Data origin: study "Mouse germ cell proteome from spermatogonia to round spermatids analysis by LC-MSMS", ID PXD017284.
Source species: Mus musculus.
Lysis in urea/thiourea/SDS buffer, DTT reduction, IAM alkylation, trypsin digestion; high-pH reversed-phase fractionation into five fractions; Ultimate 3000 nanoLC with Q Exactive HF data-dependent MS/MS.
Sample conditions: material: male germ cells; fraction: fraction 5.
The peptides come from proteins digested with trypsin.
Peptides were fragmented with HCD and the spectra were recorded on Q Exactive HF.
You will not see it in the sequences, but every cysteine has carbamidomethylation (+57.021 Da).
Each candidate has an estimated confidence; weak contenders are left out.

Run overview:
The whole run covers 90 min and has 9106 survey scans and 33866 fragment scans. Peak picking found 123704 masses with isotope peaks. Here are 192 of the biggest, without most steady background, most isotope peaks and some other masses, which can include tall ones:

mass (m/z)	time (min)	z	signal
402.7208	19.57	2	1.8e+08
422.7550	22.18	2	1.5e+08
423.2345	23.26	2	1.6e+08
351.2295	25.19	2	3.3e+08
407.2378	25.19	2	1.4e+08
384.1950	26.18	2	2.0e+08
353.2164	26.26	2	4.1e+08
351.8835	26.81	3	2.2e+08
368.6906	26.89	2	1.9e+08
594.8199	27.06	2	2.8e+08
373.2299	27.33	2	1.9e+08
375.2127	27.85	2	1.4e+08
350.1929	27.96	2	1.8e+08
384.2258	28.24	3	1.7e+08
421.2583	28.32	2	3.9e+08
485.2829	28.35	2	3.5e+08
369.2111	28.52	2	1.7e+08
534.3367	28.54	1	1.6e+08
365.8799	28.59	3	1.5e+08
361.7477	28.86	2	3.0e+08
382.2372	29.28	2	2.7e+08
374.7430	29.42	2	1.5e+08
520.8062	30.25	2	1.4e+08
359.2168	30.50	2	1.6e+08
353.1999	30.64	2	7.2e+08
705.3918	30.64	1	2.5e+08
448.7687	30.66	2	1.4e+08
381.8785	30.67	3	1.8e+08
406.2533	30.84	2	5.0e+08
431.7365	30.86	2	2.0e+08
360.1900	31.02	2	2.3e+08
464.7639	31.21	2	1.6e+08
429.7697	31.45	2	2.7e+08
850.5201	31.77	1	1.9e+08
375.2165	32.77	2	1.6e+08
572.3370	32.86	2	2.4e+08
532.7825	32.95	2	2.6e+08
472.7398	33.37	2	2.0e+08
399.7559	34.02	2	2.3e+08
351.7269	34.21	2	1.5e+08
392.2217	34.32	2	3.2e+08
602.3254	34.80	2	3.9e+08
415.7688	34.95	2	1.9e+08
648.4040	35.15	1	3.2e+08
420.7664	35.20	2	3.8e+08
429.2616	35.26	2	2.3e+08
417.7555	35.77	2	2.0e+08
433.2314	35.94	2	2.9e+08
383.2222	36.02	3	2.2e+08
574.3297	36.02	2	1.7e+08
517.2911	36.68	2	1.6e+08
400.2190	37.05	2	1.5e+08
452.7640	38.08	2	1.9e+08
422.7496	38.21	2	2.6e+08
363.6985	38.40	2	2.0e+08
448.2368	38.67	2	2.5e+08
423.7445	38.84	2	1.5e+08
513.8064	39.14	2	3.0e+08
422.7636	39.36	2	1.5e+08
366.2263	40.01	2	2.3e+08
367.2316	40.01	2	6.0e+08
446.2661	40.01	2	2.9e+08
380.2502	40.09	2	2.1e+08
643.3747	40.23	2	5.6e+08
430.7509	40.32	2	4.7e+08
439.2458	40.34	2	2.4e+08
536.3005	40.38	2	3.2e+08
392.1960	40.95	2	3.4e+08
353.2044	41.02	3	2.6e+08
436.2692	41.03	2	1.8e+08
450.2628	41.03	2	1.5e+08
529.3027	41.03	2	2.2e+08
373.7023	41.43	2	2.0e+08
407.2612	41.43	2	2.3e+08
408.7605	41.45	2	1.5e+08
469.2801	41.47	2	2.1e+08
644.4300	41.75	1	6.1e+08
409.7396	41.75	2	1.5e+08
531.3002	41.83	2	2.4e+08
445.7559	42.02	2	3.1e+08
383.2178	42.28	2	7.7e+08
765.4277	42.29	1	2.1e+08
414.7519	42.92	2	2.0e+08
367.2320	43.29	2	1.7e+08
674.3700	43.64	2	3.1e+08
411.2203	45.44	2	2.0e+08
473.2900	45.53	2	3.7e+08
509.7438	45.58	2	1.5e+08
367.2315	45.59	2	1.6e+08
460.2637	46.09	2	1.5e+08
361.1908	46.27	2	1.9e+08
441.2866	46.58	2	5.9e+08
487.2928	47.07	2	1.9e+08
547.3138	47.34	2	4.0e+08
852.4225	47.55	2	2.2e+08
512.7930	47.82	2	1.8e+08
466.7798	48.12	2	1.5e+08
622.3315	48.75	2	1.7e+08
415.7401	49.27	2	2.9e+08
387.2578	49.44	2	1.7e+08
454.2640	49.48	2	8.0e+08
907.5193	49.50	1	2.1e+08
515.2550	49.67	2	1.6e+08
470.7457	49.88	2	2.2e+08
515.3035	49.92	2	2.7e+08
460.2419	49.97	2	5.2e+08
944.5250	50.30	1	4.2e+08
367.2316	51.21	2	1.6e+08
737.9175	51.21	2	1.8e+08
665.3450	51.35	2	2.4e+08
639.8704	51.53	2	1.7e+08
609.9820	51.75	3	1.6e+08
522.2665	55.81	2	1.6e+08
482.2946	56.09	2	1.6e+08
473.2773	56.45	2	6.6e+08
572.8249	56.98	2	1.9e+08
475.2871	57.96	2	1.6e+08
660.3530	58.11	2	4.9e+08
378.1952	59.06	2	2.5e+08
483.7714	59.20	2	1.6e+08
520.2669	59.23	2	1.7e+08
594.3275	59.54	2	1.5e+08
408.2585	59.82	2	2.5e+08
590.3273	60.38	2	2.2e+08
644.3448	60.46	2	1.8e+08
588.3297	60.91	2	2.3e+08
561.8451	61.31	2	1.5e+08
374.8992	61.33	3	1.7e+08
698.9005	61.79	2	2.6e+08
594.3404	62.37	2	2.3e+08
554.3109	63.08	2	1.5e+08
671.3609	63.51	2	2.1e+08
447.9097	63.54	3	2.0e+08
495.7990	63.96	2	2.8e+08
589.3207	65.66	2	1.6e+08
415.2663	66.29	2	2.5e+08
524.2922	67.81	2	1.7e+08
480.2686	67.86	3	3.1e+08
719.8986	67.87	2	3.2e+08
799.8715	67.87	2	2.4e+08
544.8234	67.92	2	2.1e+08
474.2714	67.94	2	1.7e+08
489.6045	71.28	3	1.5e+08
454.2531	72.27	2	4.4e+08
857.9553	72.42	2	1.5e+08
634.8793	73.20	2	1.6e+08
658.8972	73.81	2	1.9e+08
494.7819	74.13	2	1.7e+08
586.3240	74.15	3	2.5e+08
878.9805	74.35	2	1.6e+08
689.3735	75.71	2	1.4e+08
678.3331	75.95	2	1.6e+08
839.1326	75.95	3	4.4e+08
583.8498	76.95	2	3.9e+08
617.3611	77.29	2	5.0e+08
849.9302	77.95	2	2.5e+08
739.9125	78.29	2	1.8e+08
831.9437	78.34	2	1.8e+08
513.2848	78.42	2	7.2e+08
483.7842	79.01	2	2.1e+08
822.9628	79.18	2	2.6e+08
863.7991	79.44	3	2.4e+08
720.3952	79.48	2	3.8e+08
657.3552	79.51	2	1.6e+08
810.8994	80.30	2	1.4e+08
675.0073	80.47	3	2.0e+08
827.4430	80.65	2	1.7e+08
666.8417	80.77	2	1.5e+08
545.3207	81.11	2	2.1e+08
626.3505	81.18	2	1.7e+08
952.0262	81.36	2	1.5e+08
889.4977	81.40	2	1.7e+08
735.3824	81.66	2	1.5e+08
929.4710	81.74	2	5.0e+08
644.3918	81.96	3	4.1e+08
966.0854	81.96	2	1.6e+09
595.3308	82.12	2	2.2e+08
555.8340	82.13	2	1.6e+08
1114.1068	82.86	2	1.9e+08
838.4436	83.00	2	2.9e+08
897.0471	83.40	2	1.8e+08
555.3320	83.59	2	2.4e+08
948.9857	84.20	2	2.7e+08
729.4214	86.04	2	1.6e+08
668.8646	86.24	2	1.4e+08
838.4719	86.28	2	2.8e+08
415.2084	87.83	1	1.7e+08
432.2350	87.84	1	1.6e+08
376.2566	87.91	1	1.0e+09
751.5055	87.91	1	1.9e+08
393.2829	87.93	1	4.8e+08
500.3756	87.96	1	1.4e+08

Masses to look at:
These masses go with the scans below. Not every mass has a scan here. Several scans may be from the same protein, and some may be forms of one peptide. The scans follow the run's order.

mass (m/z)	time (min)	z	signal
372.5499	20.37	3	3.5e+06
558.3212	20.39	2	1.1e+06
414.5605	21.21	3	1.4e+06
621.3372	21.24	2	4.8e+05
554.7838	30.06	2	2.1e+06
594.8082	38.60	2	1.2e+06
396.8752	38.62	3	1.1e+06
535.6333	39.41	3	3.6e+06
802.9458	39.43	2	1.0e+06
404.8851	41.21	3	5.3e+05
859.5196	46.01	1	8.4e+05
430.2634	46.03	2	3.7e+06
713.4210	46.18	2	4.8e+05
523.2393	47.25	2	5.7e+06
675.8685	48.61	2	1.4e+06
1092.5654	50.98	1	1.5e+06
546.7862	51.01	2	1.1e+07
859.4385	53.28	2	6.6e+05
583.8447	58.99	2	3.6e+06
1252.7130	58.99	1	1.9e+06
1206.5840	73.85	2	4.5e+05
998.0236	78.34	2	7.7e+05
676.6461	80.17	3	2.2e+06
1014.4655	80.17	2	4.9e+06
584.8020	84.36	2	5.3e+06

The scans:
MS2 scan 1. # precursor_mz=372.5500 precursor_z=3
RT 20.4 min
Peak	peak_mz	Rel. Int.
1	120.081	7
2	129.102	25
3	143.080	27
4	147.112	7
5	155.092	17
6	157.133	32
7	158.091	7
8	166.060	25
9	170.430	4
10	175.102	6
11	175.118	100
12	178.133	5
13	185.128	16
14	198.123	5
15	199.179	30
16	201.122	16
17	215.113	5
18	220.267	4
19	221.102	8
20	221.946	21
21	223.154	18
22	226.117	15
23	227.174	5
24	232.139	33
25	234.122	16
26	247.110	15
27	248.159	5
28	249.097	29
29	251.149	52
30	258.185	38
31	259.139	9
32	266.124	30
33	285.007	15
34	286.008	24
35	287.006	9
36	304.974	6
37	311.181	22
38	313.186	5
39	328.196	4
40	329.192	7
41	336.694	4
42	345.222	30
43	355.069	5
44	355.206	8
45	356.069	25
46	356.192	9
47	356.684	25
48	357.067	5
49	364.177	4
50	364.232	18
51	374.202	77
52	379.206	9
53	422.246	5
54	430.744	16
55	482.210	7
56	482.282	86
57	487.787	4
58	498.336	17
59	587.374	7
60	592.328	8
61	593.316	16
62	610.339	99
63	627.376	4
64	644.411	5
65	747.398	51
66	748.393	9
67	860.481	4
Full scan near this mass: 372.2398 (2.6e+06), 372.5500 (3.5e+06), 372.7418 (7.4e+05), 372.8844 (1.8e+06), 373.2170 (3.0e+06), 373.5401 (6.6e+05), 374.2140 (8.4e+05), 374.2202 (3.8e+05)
Call: AAIIHQHLGR [0.99]
Identified fragments:
y1 +R 175.118
y2 +G 232.139
y3 +L 345.222
y4 +H 482.282
y5 +Q 610.339
y6 +H 747.398
y6++ 374.202
y7 +I 860.481
y7++ 430.744
b2 +AA 143.080
y1-NH3 158.091
y2-NH3 215.113
y3-NH3 328.196
y5-NH3 593.316
internal AI-CO 157.133
internal AI 185.128
internal II-CO 199.179
internal IH-CO 223.154
internal II 227.174
internal IH 251.149
internal HQ 266.124
internal IIH 364.232
internal IHQ 379.206

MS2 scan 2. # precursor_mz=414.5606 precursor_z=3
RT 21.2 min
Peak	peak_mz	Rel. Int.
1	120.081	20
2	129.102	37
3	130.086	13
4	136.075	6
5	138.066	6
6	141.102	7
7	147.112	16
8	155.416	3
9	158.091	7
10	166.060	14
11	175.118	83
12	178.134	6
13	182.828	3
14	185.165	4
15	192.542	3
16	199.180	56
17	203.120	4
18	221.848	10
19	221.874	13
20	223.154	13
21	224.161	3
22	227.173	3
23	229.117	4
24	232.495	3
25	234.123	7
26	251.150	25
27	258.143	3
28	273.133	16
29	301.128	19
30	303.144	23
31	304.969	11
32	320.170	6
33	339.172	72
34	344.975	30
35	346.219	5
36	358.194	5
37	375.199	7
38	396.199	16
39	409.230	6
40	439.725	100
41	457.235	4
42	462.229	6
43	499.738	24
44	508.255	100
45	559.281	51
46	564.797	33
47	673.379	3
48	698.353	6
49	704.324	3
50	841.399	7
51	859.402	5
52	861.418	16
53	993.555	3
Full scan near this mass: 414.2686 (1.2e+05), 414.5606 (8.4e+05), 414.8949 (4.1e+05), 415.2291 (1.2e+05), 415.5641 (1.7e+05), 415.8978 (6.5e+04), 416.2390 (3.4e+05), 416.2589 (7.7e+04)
Call: LLHYRPSAER [0.99]
Identified fragments:
y1 +R 175.118
y3 +AE 375.199
y4 +S 462.229
y5 +P 559.281
y6++ +R 358.194
y7++ +Y 439.725
y8++ +H 508.255
y8+++ 339.172
y9++ +L 564.797
b2 +LL 227.173
y1-NH3 158.091
y6-NH3 698.353
y7-NH3 861.418
y8-NH3++ 499.738
b3-H2O 346.219
a2 199.180
internal LH-CO 223.154
internal LH 251.150
internal HY-CO 273.133
internal HY 301.128
internal YR 320.170
imm Y 136.075

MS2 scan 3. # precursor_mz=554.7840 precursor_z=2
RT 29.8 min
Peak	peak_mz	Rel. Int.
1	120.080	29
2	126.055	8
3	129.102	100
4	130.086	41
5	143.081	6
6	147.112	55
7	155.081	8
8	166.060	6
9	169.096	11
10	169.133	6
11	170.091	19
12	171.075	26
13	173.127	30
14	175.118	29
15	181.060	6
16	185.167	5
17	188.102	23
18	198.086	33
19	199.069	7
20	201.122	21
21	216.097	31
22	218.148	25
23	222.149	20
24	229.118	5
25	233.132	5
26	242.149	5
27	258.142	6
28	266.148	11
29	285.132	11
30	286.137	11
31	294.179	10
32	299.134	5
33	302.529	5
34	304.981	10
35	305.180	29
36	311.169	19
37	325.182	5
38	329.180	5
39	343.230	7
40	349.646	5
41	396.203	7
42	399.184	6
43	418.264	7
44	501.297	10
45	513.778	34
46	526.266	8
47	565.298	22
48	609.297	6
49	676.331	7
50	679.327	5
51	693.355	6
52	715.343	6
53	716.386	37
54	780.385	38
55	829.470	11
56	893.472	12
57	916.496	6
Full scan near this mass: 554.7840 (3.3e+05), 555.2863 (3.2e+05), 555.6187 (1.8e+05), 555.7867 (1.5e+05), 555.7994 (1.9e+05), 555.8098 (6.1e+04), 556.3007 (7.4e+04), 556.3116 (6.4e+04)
Call: QSLSQM(ox)LSAK [0.99]
Identified fragments:
y1 +K 147.112
y2 +A 218.148
y3 +S 305.180
y4 +L 418.264
y5 +M(ox) 565.298
y6 +Q 693.355
y7 +S 780.385
y8 +L 893.472
b2 +QS 216.097
b3 +L 329.180
y1-H2O 129.102
y1-NH3 130.086
y2-NH3 201.122
y5-CH4SO 501.297
y6-NH3 676.331
y7-CH4SO 716.386
y8-CH4SO 829.470
b2-H2O 198.086
b2-NH3 199.069
b3-H2O 311.169
b4-NH3 399.184
a2 188.102

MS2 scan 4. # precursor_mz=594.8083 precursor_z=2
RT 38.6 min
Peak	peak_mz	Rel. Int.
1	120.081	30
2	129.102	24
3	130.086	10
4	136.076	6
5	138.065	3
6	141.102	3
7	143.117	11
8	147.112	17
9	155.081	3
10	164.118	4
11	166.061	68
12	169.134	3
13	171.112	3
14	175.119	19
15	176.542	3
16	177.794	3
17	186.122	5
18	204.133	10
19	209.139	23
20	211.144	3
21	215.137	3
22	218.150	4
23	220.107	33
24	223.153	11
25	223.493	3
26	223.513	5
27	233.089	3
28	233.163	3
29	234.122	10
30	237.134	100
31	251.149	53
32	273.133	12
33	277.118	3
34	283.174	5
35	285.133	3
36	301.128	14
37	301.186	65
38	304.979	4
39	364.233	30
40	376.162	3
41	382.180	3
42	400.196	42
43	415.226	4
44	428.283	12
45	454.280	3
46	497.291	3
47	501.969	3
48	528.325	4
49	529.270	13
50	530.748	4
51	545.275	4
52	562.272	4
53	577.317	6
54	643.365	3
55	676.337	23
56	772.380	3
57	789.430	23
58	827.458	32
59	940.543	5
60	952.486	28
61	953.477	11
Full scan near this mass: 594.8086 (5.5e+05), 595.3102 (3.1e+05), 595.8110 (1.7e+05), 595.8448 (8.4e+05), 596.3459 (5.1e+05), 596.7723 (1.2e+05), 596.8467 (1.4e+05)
Call: VHYLFGGNPGK [0.99]
Identified fragments:
y1 +K 147.112
y2 +G 204.133
y3 +P 301.186
y4 +N 415.226
y6 +GG 529.270
y7 +F 676.337
y9 +YL 952.486
y10++ +H 545.275
b2 +VH 237.134
b3 +Y 400.196
y1-H2O 129.102
y1-NH3 130.086
y2-H2O 186.122
y3-H2O 283.174
a2 209.139
internal PG 155.081
internal HY-CO 273.133
internal HY 301.128
internal FGGN 376.162
imm F 120.081
imm Y 136.076

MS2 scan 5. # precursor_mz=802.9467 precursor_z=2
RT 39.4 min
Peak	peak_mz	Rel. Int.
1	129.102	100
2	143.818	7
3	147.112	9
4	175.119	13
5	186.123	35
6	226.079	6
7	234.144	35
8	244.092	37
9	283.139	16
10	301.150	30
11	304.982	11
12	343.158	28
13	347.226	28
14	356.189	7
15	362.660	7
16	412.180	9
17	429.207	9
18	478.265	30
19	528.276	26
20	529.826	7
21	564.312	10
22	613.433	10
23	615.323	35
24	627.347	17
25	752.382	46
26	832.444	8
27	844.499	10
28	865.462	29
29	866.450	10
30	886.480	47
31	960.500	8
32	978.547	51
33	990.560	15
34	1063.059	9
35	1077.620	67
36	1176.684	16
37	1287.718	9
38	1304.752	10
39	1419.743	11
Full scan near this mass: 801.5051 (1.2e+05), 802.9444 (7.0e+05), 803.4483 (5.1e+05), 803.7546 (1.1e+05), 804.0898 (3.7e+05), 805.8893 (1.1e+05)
Call: GKDQVVILHHMLSK [0.99]
Identified fragments:
y1 +K 147.112
y2 +S 234.144
y3 +L 347.226
y4 +M 478.265
y5 +H 615.323
y6 +H 752.382
y7 +L 865.462
y8 +I 978.547
y9 +V 1077.620
y10 +V 1176.684
y11 +Q 1304.752
b2 +GK 186.123
b3 +D 301.150
b4 +Q 429.207
b5 +V 528.276
b6 +V 627.347
b9 +ILH 990.560
b10++ +H 564.312
y1-H2O 129.102
y11-NH3 1287.718
b3-H2O 283.139
b4-NH3 412.180
internal DQ 244.092
internal DQV 343.158

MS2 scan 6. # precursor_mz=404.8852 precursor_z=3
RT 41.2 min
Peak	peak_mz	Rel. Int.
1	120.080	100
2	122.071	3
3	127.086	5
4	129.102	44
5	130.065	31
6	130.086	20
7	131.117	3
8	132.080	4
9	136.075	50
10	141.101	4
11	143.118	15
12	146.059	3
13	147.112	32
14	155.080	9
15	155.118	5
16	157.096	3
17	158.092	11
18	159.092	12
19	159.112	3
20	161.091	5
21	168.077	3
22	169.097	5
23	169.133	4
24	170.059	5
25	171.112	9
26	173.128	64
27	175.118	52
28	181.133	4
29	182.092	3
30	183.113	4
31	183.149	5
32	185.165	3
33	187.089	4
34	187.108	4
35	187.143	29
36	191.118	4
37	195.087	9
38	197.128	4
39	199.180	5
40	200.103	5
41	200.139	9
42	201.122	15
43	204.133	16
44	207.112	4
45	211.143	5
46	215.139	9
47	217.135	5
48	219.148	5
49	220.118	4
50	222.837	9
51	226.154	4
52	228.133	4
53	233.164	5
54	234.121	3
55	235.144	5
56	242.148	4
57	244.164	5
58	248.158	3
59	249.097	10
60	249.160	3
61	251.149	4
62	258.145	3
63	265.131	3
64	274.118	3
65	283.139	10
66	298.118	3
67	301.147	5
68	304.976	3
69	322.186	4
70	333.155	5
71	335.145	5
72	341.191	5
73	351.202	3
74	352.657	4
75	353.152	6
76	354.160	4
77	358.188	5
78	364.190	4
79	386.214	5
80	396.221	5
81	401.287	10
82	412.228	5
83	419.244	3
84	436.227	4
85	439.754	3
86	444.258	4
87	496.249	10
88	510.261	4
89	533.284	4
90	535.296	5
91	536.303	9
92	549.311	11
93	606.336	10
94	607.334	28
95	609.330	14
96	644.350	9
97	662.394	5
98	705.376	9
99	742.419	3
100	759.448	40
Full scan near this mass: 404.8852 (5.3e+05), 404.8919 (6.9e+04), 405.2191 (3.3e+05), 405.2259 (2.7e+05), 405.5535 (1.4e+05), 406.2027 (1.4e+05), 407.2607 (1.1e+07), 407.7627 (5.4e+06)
Call: TSQHPLLNFR [0.99]
Identified fragments:
y1 +R 175.118
y2 +F 322.186
y3 +N 436.227
y4 +L 549.311
y5 +L 662.394
y6 +P 759.448
y1-NH3 158.092
y6-NH3 742.419
a2 161.091
internal SQH-H2O 335.145
internal SQH 353.152
imm F 120.080
Probably co-isolated: QATINIGTIGHVAHGK, charge 4, m/z 404.97; its peaks: y1 147.112, b2 200.103, y2 204.133, b3 301.147, y3 341.191, y4 412.228, y7 705.376

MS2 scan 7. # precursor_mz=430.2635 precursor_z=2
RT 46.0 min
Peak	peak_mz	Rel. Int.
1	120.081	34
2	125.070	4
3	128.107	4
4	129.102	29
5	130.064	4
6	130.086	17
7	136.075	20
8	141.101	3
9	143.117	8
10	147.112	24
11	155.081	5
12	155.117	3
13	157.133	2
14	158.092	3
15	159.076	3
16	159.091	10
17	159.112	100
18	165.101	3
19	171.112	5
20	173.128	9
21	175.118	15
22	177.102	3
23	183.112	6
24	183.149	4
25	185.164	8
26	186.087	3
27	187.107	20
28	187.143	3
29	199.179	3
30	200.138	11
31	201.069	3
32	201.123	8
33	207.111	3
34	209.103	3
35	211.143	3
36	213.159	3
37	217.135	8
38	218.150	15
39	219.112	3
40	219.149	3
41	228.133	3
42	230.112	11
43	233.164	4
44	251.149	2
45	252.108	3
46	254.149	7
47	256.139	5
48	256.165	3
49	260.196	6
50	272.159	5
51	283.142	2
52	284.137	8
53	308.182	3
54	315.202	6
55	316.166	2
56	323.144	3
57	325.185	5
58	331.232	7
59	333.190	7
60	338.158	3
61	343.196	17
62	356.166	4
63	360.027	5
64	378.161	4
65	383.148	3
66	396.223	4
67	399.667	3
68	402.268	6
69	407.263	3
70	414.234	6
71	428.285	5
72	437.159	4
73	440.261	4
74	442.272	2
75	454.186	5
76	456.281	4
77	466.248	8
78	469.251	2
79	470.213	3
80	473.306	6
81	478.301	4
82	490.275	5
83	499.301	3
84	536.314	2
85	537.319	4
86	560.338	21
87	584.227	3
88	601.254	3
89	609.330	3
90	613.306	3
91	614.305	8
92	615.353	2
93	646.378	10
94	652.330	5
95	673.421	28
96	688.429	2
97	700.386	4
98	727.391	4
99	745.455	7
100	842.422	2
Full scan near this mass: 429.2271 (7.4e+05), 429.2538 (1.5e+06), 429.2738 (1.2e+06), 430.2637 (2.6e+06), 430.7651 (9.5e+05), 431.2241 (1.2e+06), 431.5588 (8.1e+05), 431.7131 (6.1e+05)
Call: SVLSAALAK [0.99]
Identified fragments:
y1 +K 147.112
y2 +A 218.150
y3 +L 331.232
y4 +A 402.268
y5 +A 473.306
y6 +S 560.338
y7 +L 673.421
b2 +SV 187.107
y1-H2O 129.102
y1-NH3 130.086
y2-H2O 200.138
y2-NH3 201.123
y5-NH3 456.281
y6-NH3++ 272.159
a2 159.112
internal SAA 230.112
internal AAL 256.165
internal LSAA 343.196

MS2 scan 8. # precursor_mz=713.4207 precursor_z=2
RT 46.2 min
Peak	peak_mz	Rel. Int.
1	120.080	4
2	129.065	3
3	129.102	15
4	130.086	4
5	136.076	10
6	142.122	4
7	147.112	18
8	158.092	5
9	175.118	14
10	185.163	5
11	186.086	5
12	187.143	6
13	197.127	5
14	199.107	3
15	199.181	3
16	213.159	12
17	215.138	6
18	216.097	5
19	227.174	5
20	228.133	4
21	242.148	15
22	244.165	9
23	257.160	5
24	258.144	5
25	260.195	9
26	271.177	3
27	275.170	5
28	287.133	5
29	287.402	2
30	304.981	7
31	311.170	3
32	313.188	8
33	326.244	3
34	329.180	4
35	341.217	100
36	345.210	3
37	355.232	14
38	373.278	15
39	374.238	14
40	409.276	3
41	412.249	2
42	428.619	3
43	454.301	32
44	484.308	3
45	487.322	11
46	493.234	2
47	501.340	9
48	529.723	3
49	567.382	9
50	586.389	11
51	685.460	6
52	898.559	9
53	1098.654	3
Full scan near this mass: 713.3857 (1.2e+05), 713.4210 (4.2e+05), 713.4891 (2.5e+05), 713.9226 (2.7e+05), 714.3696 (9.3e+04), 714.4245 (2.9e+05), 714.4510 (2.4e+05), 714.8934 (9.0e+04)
Call: ITNAQNVVVIVQK [0.99]
Identified fragments:
y1 +K 147.112
y2 +Q 275.170
y3 +V 374.238
y4 +I 487.322
y5 +V 586.389
y6 +V 685.460
b2 +IT 215.138
b3 +N 329.180
y1-H2O 129.102
y1-NH3 130.086
y2-H2O 257.160
y2-NH3 258.144
b2-H2O 197.127
b3-H2O 311.170
a2 187.143
internal TNA 287.133
internal NVV 313.188
internal IVQ 341.217

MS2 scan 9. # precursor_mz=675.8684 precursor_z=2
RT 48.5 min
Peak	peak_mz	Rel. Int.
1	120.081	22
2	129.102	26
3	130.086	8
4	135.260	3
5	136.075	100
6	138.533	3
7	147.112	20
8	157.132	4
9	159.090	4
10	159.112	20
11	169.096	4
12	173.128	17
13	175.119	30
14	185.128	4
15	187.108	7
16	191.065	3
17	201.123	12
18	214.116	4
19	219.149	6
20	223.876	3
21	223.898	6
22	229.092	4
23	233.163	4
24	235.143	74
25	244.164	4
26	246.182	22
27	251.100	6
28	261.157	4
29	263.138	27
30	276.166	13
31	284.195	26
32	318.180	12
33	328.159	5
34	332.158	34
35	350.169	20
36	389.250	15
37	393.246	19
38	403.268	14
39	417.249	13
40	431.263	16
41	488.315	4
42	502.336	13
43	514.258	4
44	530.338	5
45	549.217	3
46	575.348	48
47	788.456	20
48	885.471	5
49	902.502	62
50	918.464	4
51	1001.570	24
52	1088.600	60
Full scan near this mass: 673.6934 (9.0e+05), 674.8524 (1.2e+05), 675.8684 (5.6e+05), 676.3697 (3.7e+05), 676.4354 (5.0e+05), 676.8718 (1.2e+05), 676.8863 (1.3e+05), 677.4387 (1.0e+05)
Call: VYSVNNVSVITR [0.99]
Identified fragments:
y1 +R 175.119
y2 +T 276.166
y3 +I 389.250
y4 +V 488.315
y5 +S 575.348
y7 +NV 788.456
y8 +N 902.502
y9 +V 1001.570
y10 +S 1088.600
b2 +VY 263.138
b3 +S 350.169
y8-NH3 885.471
b3-H2O 332.158
a2 235.143
internal SV-CO 159.112
internal SV-H2O 169.096
internal SV 187.108
internal VN 214.116
internal NN 229.092
internal YS 251.100
internal VNN 328.159
imm Y 136.075

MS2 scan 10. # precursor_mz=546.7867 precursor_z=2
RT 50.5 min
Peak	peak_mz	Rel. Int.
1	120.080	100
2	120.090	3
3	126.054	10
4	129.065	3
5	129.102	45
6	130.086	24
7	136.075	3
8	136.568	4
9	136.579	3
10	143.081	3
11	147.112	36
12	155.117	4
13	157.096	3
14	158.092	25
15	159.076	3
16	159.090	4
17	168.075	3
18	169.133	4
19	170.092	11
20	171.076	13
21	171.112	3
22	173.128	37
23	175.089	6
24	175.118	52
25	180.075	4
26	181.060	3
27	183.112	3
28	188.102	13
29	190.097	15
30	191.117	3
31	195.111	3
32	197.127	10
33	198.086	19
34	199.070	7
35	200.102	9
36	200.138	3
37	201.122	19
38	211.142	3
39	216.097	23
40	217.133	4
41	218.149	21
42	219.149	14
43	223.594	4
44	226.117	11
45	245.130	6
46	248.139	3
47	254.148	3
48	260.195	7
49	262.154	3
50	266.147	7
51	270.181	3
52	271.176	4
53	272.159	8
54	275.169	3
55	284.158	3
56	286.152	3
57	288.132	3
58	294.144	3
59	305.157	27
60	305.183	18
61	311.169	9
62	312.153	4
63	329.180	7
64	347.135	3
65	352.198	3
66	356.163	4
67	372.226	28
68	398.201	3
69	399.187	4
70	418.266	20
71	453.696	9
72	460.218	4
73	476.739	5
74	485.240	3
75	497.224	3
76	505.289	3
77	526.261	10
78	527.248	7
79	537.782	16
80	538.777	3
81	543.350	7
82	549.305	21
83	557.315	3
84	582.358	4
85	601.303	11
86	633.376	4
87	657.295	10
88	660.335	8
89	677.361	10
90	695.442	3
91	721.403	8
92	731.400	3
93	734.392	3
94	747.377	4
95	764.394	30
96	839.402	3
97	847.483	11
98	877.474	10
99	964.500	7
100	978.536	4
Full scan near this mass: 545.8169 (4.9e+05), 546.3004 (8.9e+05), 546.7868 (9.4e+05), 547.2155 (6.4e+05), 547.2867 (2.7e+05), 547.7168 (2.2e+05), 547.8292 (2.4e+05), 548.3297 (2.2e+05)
Relative to scan 3, this peptide measures about 15.99 Da lighter. Shared peaks include scan 3's b2, b3, y1, y2, y3 and y4. Moved by the same mass: scan 3's y5 to 549.305, y6 to 677.361, y7 to 764.394, y8 to 877.474.
Call: QSLSQMLSAK [0.99]
Identified fragments:
y1 +K 147.112
y2 +A 218.149
y3 +S 305.183
y4 +L 418.266
y5 +M 549.305
y6 +Q 677.361
y7 +S 764.394
y8 +L 877.474
y9 +S 964.500
b2 +QS 216.097
b3 +L 329.180
y1-H2O 129.102
y1-NH3 130.086
y2-H2O 200.138
y2-NH3 201.122
y5-H2O++ 266.147
y6-NH3 660.335
y7-NH3 747.377
b2-H2O 198.086
b2-NH3 199.070
b3-H2O 311.169
b3-NH3 312.153
b4-H2O 398.201
b4-NH3 399.187
b5-H2O 526.261
b5-NH3 527.248
b6-H2O 657.295
a2 188.102
precursor-H2O++ 537.782
internal LSA-H2O 254.148
internal LSA 272.159
internal SQM 347.135
internal LSQM 460.218

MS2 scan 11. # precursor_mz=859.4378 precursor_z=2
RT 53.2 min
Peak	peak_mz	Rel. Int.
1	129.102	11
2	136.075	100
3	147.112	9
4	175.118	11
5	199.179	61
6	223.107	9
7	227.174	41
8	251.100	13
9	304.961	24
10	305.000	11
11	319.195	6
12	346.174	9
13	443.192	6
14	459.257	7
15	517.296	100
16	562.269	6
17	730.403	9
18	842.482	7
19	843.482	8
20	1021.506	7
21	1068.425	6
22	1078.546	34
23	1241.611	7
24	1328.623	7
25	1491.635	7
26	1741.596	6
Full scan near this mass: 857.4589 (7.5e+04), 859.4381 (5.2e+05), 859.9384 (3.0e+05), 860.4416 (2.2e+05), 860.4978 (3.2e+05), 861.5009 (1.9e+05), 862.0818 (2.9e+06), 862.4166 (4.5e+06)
Call: ILYSYGYGANVPTTAK [0.99]
Identified fragments:
y1 +K 147.112
y3 +TA 319.195
y5 +PT 517.296
y7 +NV 730.403
y11 1078.546
y12 +Y 1241.611
b2 +IL 227.174
y1-H2O 129.102
b4-H2O 459.257
a2 199.179
internal YS-CO 223.107
internal YS 251.100
imm Y 136.075

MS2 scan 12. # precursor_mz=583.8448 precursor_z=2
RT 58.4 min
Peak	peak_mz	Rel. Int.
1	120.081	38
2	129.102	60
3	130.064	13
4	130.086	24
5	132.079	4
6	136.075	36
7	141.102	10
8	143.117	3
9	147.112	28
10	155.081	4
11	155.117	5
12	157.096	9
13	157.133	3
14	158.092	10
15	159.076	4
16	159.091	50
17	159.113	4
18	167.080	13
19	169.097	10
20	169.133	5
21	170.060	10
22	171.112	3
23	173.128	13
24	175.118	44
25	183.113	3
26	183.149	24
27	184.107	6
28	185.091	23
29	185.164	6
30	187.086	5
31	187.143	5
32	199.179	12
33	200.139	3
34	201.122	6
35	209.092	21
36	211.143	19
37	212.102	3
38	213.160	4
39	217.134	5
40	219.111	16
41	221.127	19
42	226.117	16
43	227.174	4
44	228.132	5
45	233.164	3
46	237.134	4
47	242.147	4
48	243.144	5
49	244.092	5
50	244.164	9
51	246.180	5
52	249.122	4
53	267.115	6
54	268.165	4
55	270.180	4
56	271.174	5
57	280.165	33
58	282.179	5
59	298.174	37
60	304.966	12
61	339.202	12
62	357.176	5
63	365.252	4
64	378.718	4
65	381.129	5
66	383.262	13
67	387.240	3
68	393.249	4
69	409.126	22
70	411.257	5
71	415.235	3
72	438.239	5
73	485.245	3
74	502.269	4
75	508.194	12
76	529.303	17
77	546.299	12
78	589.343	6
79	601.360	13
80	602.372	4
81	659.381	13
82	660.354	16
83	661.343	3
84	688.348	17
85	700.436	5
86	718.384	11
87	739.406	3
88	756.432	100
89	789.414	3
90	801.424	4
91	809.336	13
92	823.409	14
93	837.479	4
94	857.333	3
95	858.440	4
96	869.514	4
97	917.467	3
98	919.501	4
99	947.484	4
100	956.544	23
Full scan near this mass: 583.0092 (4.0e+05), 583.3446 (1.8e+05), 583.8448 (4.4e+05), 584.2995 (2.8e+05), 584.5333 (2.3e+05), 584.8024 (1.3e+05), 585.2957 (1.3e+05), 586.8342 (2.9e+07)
Call: LPSIPLGTVNR [0.99]
Identified fragments:
y1 +R 175.118
y5 546.299
y6 +L 659.381
y7 +P 756.432
y7++ 378.718
y8 +I 869.514
y9 +S 956.544
b2 +LP 211.143
b3 +S 298.174
b4 +I 411.257
y1-NH3 158.092
y7-NH3 739.406
b3-H2O 280.165
b4-H2O 393.249
a2 183.149
a3 270.180
a4 383.262
internal PLG 268.165

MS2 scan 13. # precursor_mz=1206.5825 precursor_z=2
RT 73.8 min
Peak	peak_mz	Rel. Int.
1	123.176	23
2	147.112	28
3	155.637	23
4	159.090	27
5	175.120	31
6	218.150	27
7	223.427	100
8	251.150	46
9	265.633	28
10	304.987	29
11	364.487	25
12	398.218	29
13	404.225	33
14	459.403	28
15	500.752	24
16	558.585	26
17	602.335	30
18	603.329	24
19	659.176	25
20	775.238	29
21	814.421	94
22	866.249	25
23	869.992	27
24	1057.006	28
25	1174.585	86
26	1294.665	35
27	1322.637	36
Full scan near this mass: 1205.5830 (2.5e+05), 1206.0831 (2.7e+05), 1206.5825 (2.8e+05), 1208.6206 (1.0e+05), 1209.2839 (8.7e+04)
Call: unassigned

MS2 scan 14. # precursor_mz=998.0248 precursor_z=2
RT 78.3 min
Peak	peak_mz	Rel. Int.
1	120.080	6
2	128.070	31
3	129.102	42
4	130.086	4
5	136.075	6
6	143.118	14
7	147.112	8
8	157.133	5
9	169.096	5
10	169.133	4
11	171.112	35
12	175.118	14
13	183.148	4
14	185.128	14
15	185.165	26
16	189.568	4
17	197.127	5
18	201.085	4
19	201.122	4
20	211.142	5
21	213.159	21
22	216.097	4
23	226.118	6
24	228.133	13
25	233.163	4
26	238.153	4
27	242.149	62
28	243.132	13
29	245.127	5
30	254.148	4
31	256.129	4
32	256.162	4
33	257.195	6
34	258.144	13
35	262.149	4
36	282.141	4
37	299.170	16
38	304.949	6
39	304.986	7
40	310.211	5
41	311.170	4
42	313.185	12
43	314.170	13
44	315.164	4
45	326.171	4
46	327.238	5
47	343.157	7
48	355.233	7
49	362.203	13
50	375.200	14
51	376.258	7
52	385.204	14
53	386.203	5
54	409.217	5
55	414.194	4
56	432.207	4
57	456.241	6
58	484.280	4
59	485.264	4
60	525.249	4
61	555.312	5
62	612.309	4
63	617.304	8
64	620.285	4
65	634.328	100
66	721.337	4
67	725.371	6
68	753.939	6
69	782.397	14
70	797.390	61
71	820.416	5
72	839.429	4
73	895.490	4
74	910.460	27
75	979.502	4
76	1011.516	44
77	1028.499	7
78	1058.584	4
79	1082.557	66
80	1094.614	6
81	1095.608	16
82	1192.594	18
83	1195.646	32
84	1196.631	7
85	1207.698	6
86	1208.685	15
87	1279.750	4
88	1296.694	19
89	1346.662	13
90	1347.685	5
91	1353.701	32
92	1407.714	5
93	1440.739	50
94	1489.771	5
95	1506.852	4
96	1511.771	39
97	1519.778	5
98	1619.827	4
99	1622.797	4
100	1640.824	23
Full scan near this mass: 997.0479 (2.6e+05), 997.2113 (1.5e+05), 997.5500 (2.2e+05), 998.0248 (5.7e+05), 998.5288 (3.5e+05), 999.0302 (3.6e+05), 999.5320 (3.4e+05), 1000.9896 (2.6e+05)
Call: VAALEASGTLATLYPGAFSR [0.99]
Identified fragments:
y1 +R 175.118
y2 +S 262.149
y3 +F 409.217
y6 +PGA 634.328
y7 +Y 797.390
y9 +TL 1011.516
y10 +A 1082.557
y11 +L 1195.646
y12 +T 1296.694
y13 +G 1353.701
y14 +S 1440.739
y15 +A 1511.771
y16 +E 1640.824
b2 +VA 171.112
b3 +A 242.149
b4 +L 355.233
b5 +E 484.280
b6 +A 555.312
y2-NH3 245.127
y6-NH3 617.304
y16-H2O 1622.797
b9-H2O 782.397
b10-H2O 895.490
a2 143.118
a4 327.238
internal AL-CO 157.133
internal AL 185.128
internal EA 201.085
internal ASG 216.097
internal PGA 226.118
internal LE 243.132
internal AAL 256.162
internal ALE 314.170
internal AALE 385.204
imm F 120.080
imm Y 136.075

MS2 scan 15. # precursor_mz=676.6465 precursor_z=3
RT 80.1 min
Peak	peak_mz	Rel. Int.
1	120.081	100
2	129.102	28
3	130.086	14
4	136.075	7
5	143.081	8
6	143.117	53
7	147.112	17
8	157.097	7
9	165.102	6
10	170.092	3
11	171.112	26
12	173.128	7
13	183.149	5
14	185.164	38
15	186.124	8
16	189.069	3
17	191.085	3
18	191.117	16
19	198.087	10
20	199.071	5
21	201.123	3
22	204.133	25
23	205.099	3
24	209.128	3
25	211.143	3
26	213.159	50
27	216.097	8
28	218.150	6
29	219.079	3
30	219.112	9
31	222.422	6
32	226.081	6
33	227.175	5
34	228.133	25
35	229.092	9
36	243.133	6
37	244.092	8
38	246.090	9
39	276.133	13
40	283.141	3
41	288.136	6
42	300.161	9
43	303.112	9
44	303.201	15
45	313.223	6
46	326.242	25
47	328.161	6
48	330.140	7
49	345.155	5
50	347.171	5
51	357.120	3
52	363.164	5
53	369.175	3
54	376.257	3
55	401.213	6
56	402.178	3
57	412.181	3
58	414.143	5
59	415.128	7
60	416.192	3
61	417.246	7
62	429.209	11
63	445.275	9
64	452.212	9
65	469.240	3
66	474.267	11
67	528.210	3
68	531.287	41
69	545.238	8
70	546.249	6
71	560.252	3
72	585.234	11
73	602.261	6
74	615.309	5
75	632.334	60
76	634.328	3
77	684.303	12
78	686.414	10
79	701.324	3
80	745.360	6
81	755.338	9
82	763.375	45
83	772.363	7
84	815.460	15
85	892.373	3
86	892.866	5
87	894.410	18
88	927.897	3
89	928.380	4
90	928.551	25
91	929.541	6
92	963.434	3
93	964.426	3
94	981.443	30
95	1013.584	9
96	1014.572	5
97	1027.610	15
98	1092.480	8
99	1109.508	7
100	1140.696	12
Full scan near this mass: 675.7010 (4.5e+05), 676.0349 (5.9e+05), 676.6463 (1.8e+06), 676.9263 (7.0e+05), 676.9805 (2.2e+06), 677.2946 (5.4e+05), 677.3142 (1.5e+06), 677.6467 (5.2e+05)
Call: GLENMGVAFQSMMTGGNVGK [0.99]
Identified fragments:
y1 +K 147.112
y2 +G 204.133
y3 +V 303.201
y4 +N 417.246
y4++ 209.128
y5 +G 474.267
y6 +G 531.287
y7 +T 632.334
y8 +M 763.375
y9 +M 894.410
y10 +S 981.443
y11 +Q 1109.508
b2 +GL 171.112
b3 +E 300.161
b5 +NM 545.238
b6 +G 602.261
b7 +V 701.324
b8 +A 772.363
y1-H2O 129.102
y1-NH3 130.086
y2-H2O 186.124
y7-NH3 615.309
y8-H2O 745.360
y10-H2O 963.434
y10-NH3 964.426
y11-NH3 1092.480
y11-H2O++ 546.249
b5-NH3 528.210
b6-NH3 585.234
b7-NH3 684.303
b8-NH3 755.338
a2 143.117
internal GV 157.097
internal MG 189.069
internal SM-CO 191.085
internal AF-CO 191.117
internal QS-H2O 198.087
internal QS 216.097
internal SM 219.079
internal AF 219.112
internal EN-H2O 226.081
internal GVA 228.133
internal GGN 229.092
internal LE 243.133
internal EN 244.092
internal NM 246.090
internal FQ 276.133
internal MGV 288.136
internal NMG 303.112
internal GGNV 328.161
internal TGGN 330.140
internal FQS-H2O 345.155
internal AFQ 347.171
internal FQS 363.164
internal NMGV 402.178
imm F 120.081

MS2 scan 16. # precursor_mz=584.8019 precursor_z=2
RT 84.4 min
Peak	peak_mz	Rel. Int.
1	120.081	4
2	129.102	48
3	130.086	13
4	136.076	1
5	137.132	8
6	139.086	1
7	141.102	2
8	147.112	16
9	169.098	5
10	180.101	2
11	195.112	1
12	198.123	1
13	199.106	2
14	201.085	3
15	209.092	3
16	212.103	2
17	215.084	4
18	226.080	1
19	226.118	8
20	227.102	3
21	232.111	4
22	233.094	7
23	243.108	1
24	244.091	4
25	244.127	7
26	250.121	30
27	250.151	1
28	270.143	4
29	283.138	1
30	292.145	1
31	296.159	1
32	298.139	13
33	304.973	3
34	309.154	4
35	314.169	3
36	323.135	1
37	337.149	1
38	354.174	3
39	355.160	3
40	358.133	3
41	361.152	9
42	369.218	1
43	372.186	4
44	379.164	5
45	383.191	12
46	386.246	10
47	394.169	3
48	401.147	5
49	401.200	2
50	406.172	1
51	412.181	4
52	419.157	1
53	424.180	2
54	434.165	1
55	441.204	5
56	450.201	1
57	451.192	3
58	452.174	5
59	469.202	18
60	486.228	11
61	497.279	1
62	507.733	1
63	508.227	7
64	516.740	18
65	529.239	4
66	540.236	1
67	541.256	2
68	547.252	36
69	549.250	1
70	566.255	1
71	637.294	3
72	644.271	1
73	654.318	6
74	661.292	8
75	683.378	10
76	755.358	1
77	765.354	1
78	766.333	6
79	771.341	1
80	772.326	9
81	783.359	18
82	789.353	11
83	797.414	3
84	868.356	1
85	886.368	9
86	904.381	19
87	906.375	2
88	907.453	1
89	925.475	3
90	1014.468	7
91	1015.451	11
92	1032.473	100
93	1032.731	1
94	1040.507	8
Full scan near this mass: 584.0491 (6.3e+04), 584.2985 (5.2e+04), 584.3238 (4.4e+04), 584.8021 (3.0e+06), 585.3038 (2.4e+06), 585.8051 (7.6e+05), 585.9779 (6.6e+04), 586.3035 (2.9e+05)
Call: unassigned

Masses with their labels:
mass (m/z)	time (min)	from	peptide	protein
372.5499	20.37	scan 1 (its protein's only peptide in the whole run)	AAIIHQHLGR	Brap (rests on one peptide)
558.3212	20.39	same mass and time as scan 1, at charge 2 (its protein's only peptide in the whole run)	AAIIHQHLGR	Brap (rests on one peptide)
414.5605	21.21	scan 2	LLHYRPSAER	Mgat1
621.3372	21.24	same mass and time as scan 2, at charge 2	LLHYRPSAER	Mgat1
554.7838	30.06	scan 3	QSLSQM(ox)LSAK	Copb1
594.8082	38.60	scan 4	VHYLFGGNPGK	Mkln1
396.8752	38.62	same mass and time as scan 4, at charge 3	VHYLFGGNPGK	Mkln1
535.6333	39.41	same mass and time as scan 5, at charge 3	GKDQVVILHHMLSK	Nat10
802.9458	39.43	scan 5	GKDQVVILHHMLSK	Nat10
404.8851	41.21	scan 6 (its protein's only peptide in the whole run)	TSQHPLLNFR	Eurl (rests on one peptide)
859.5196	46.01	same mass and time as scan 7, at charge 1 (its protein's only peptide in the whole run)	SVLSAALAK	Pdzd8 (rests on one peptide)
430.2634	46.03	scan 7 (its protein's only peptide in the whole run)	SVLSAALAK	Pdzd8 (rests on one peptide)
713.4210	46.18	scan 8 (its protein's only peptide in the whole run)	ITNAQNVVVIVQK	Ap4e1 (rests on one peptide)
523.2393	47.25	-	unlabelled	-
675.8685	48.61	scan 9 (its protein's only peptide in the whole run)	VYSVNNVSVITR	Ankrd13a (rests on one peptide)
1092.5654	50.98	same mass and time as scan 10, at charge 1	QSLSQMLSAK	Copb1
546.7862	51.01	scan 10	QSLSQMLSAK	Copb1
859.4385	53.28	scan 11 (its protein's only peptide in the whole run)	ILYSYGYGANVPTTAK	Pibf1 (rests on one peptide)
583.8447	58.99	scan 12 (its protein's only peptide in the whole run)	LPSIPLGTVNR	Morc1 (rests on one peptide)
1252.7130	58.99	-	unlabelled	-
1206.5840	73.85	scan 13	unlabelled	-
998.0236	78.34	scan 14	VAALEASGTLATLYPGAFSR	Mms19
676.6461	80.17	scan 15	GLENMGVAFQSMMTGGNVGK	Ptgr2
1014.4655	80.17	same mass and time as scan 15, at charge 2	GLENMGVAFQSMMTGGNVGK	Ptgr2
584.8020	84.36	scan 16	unlabelled	-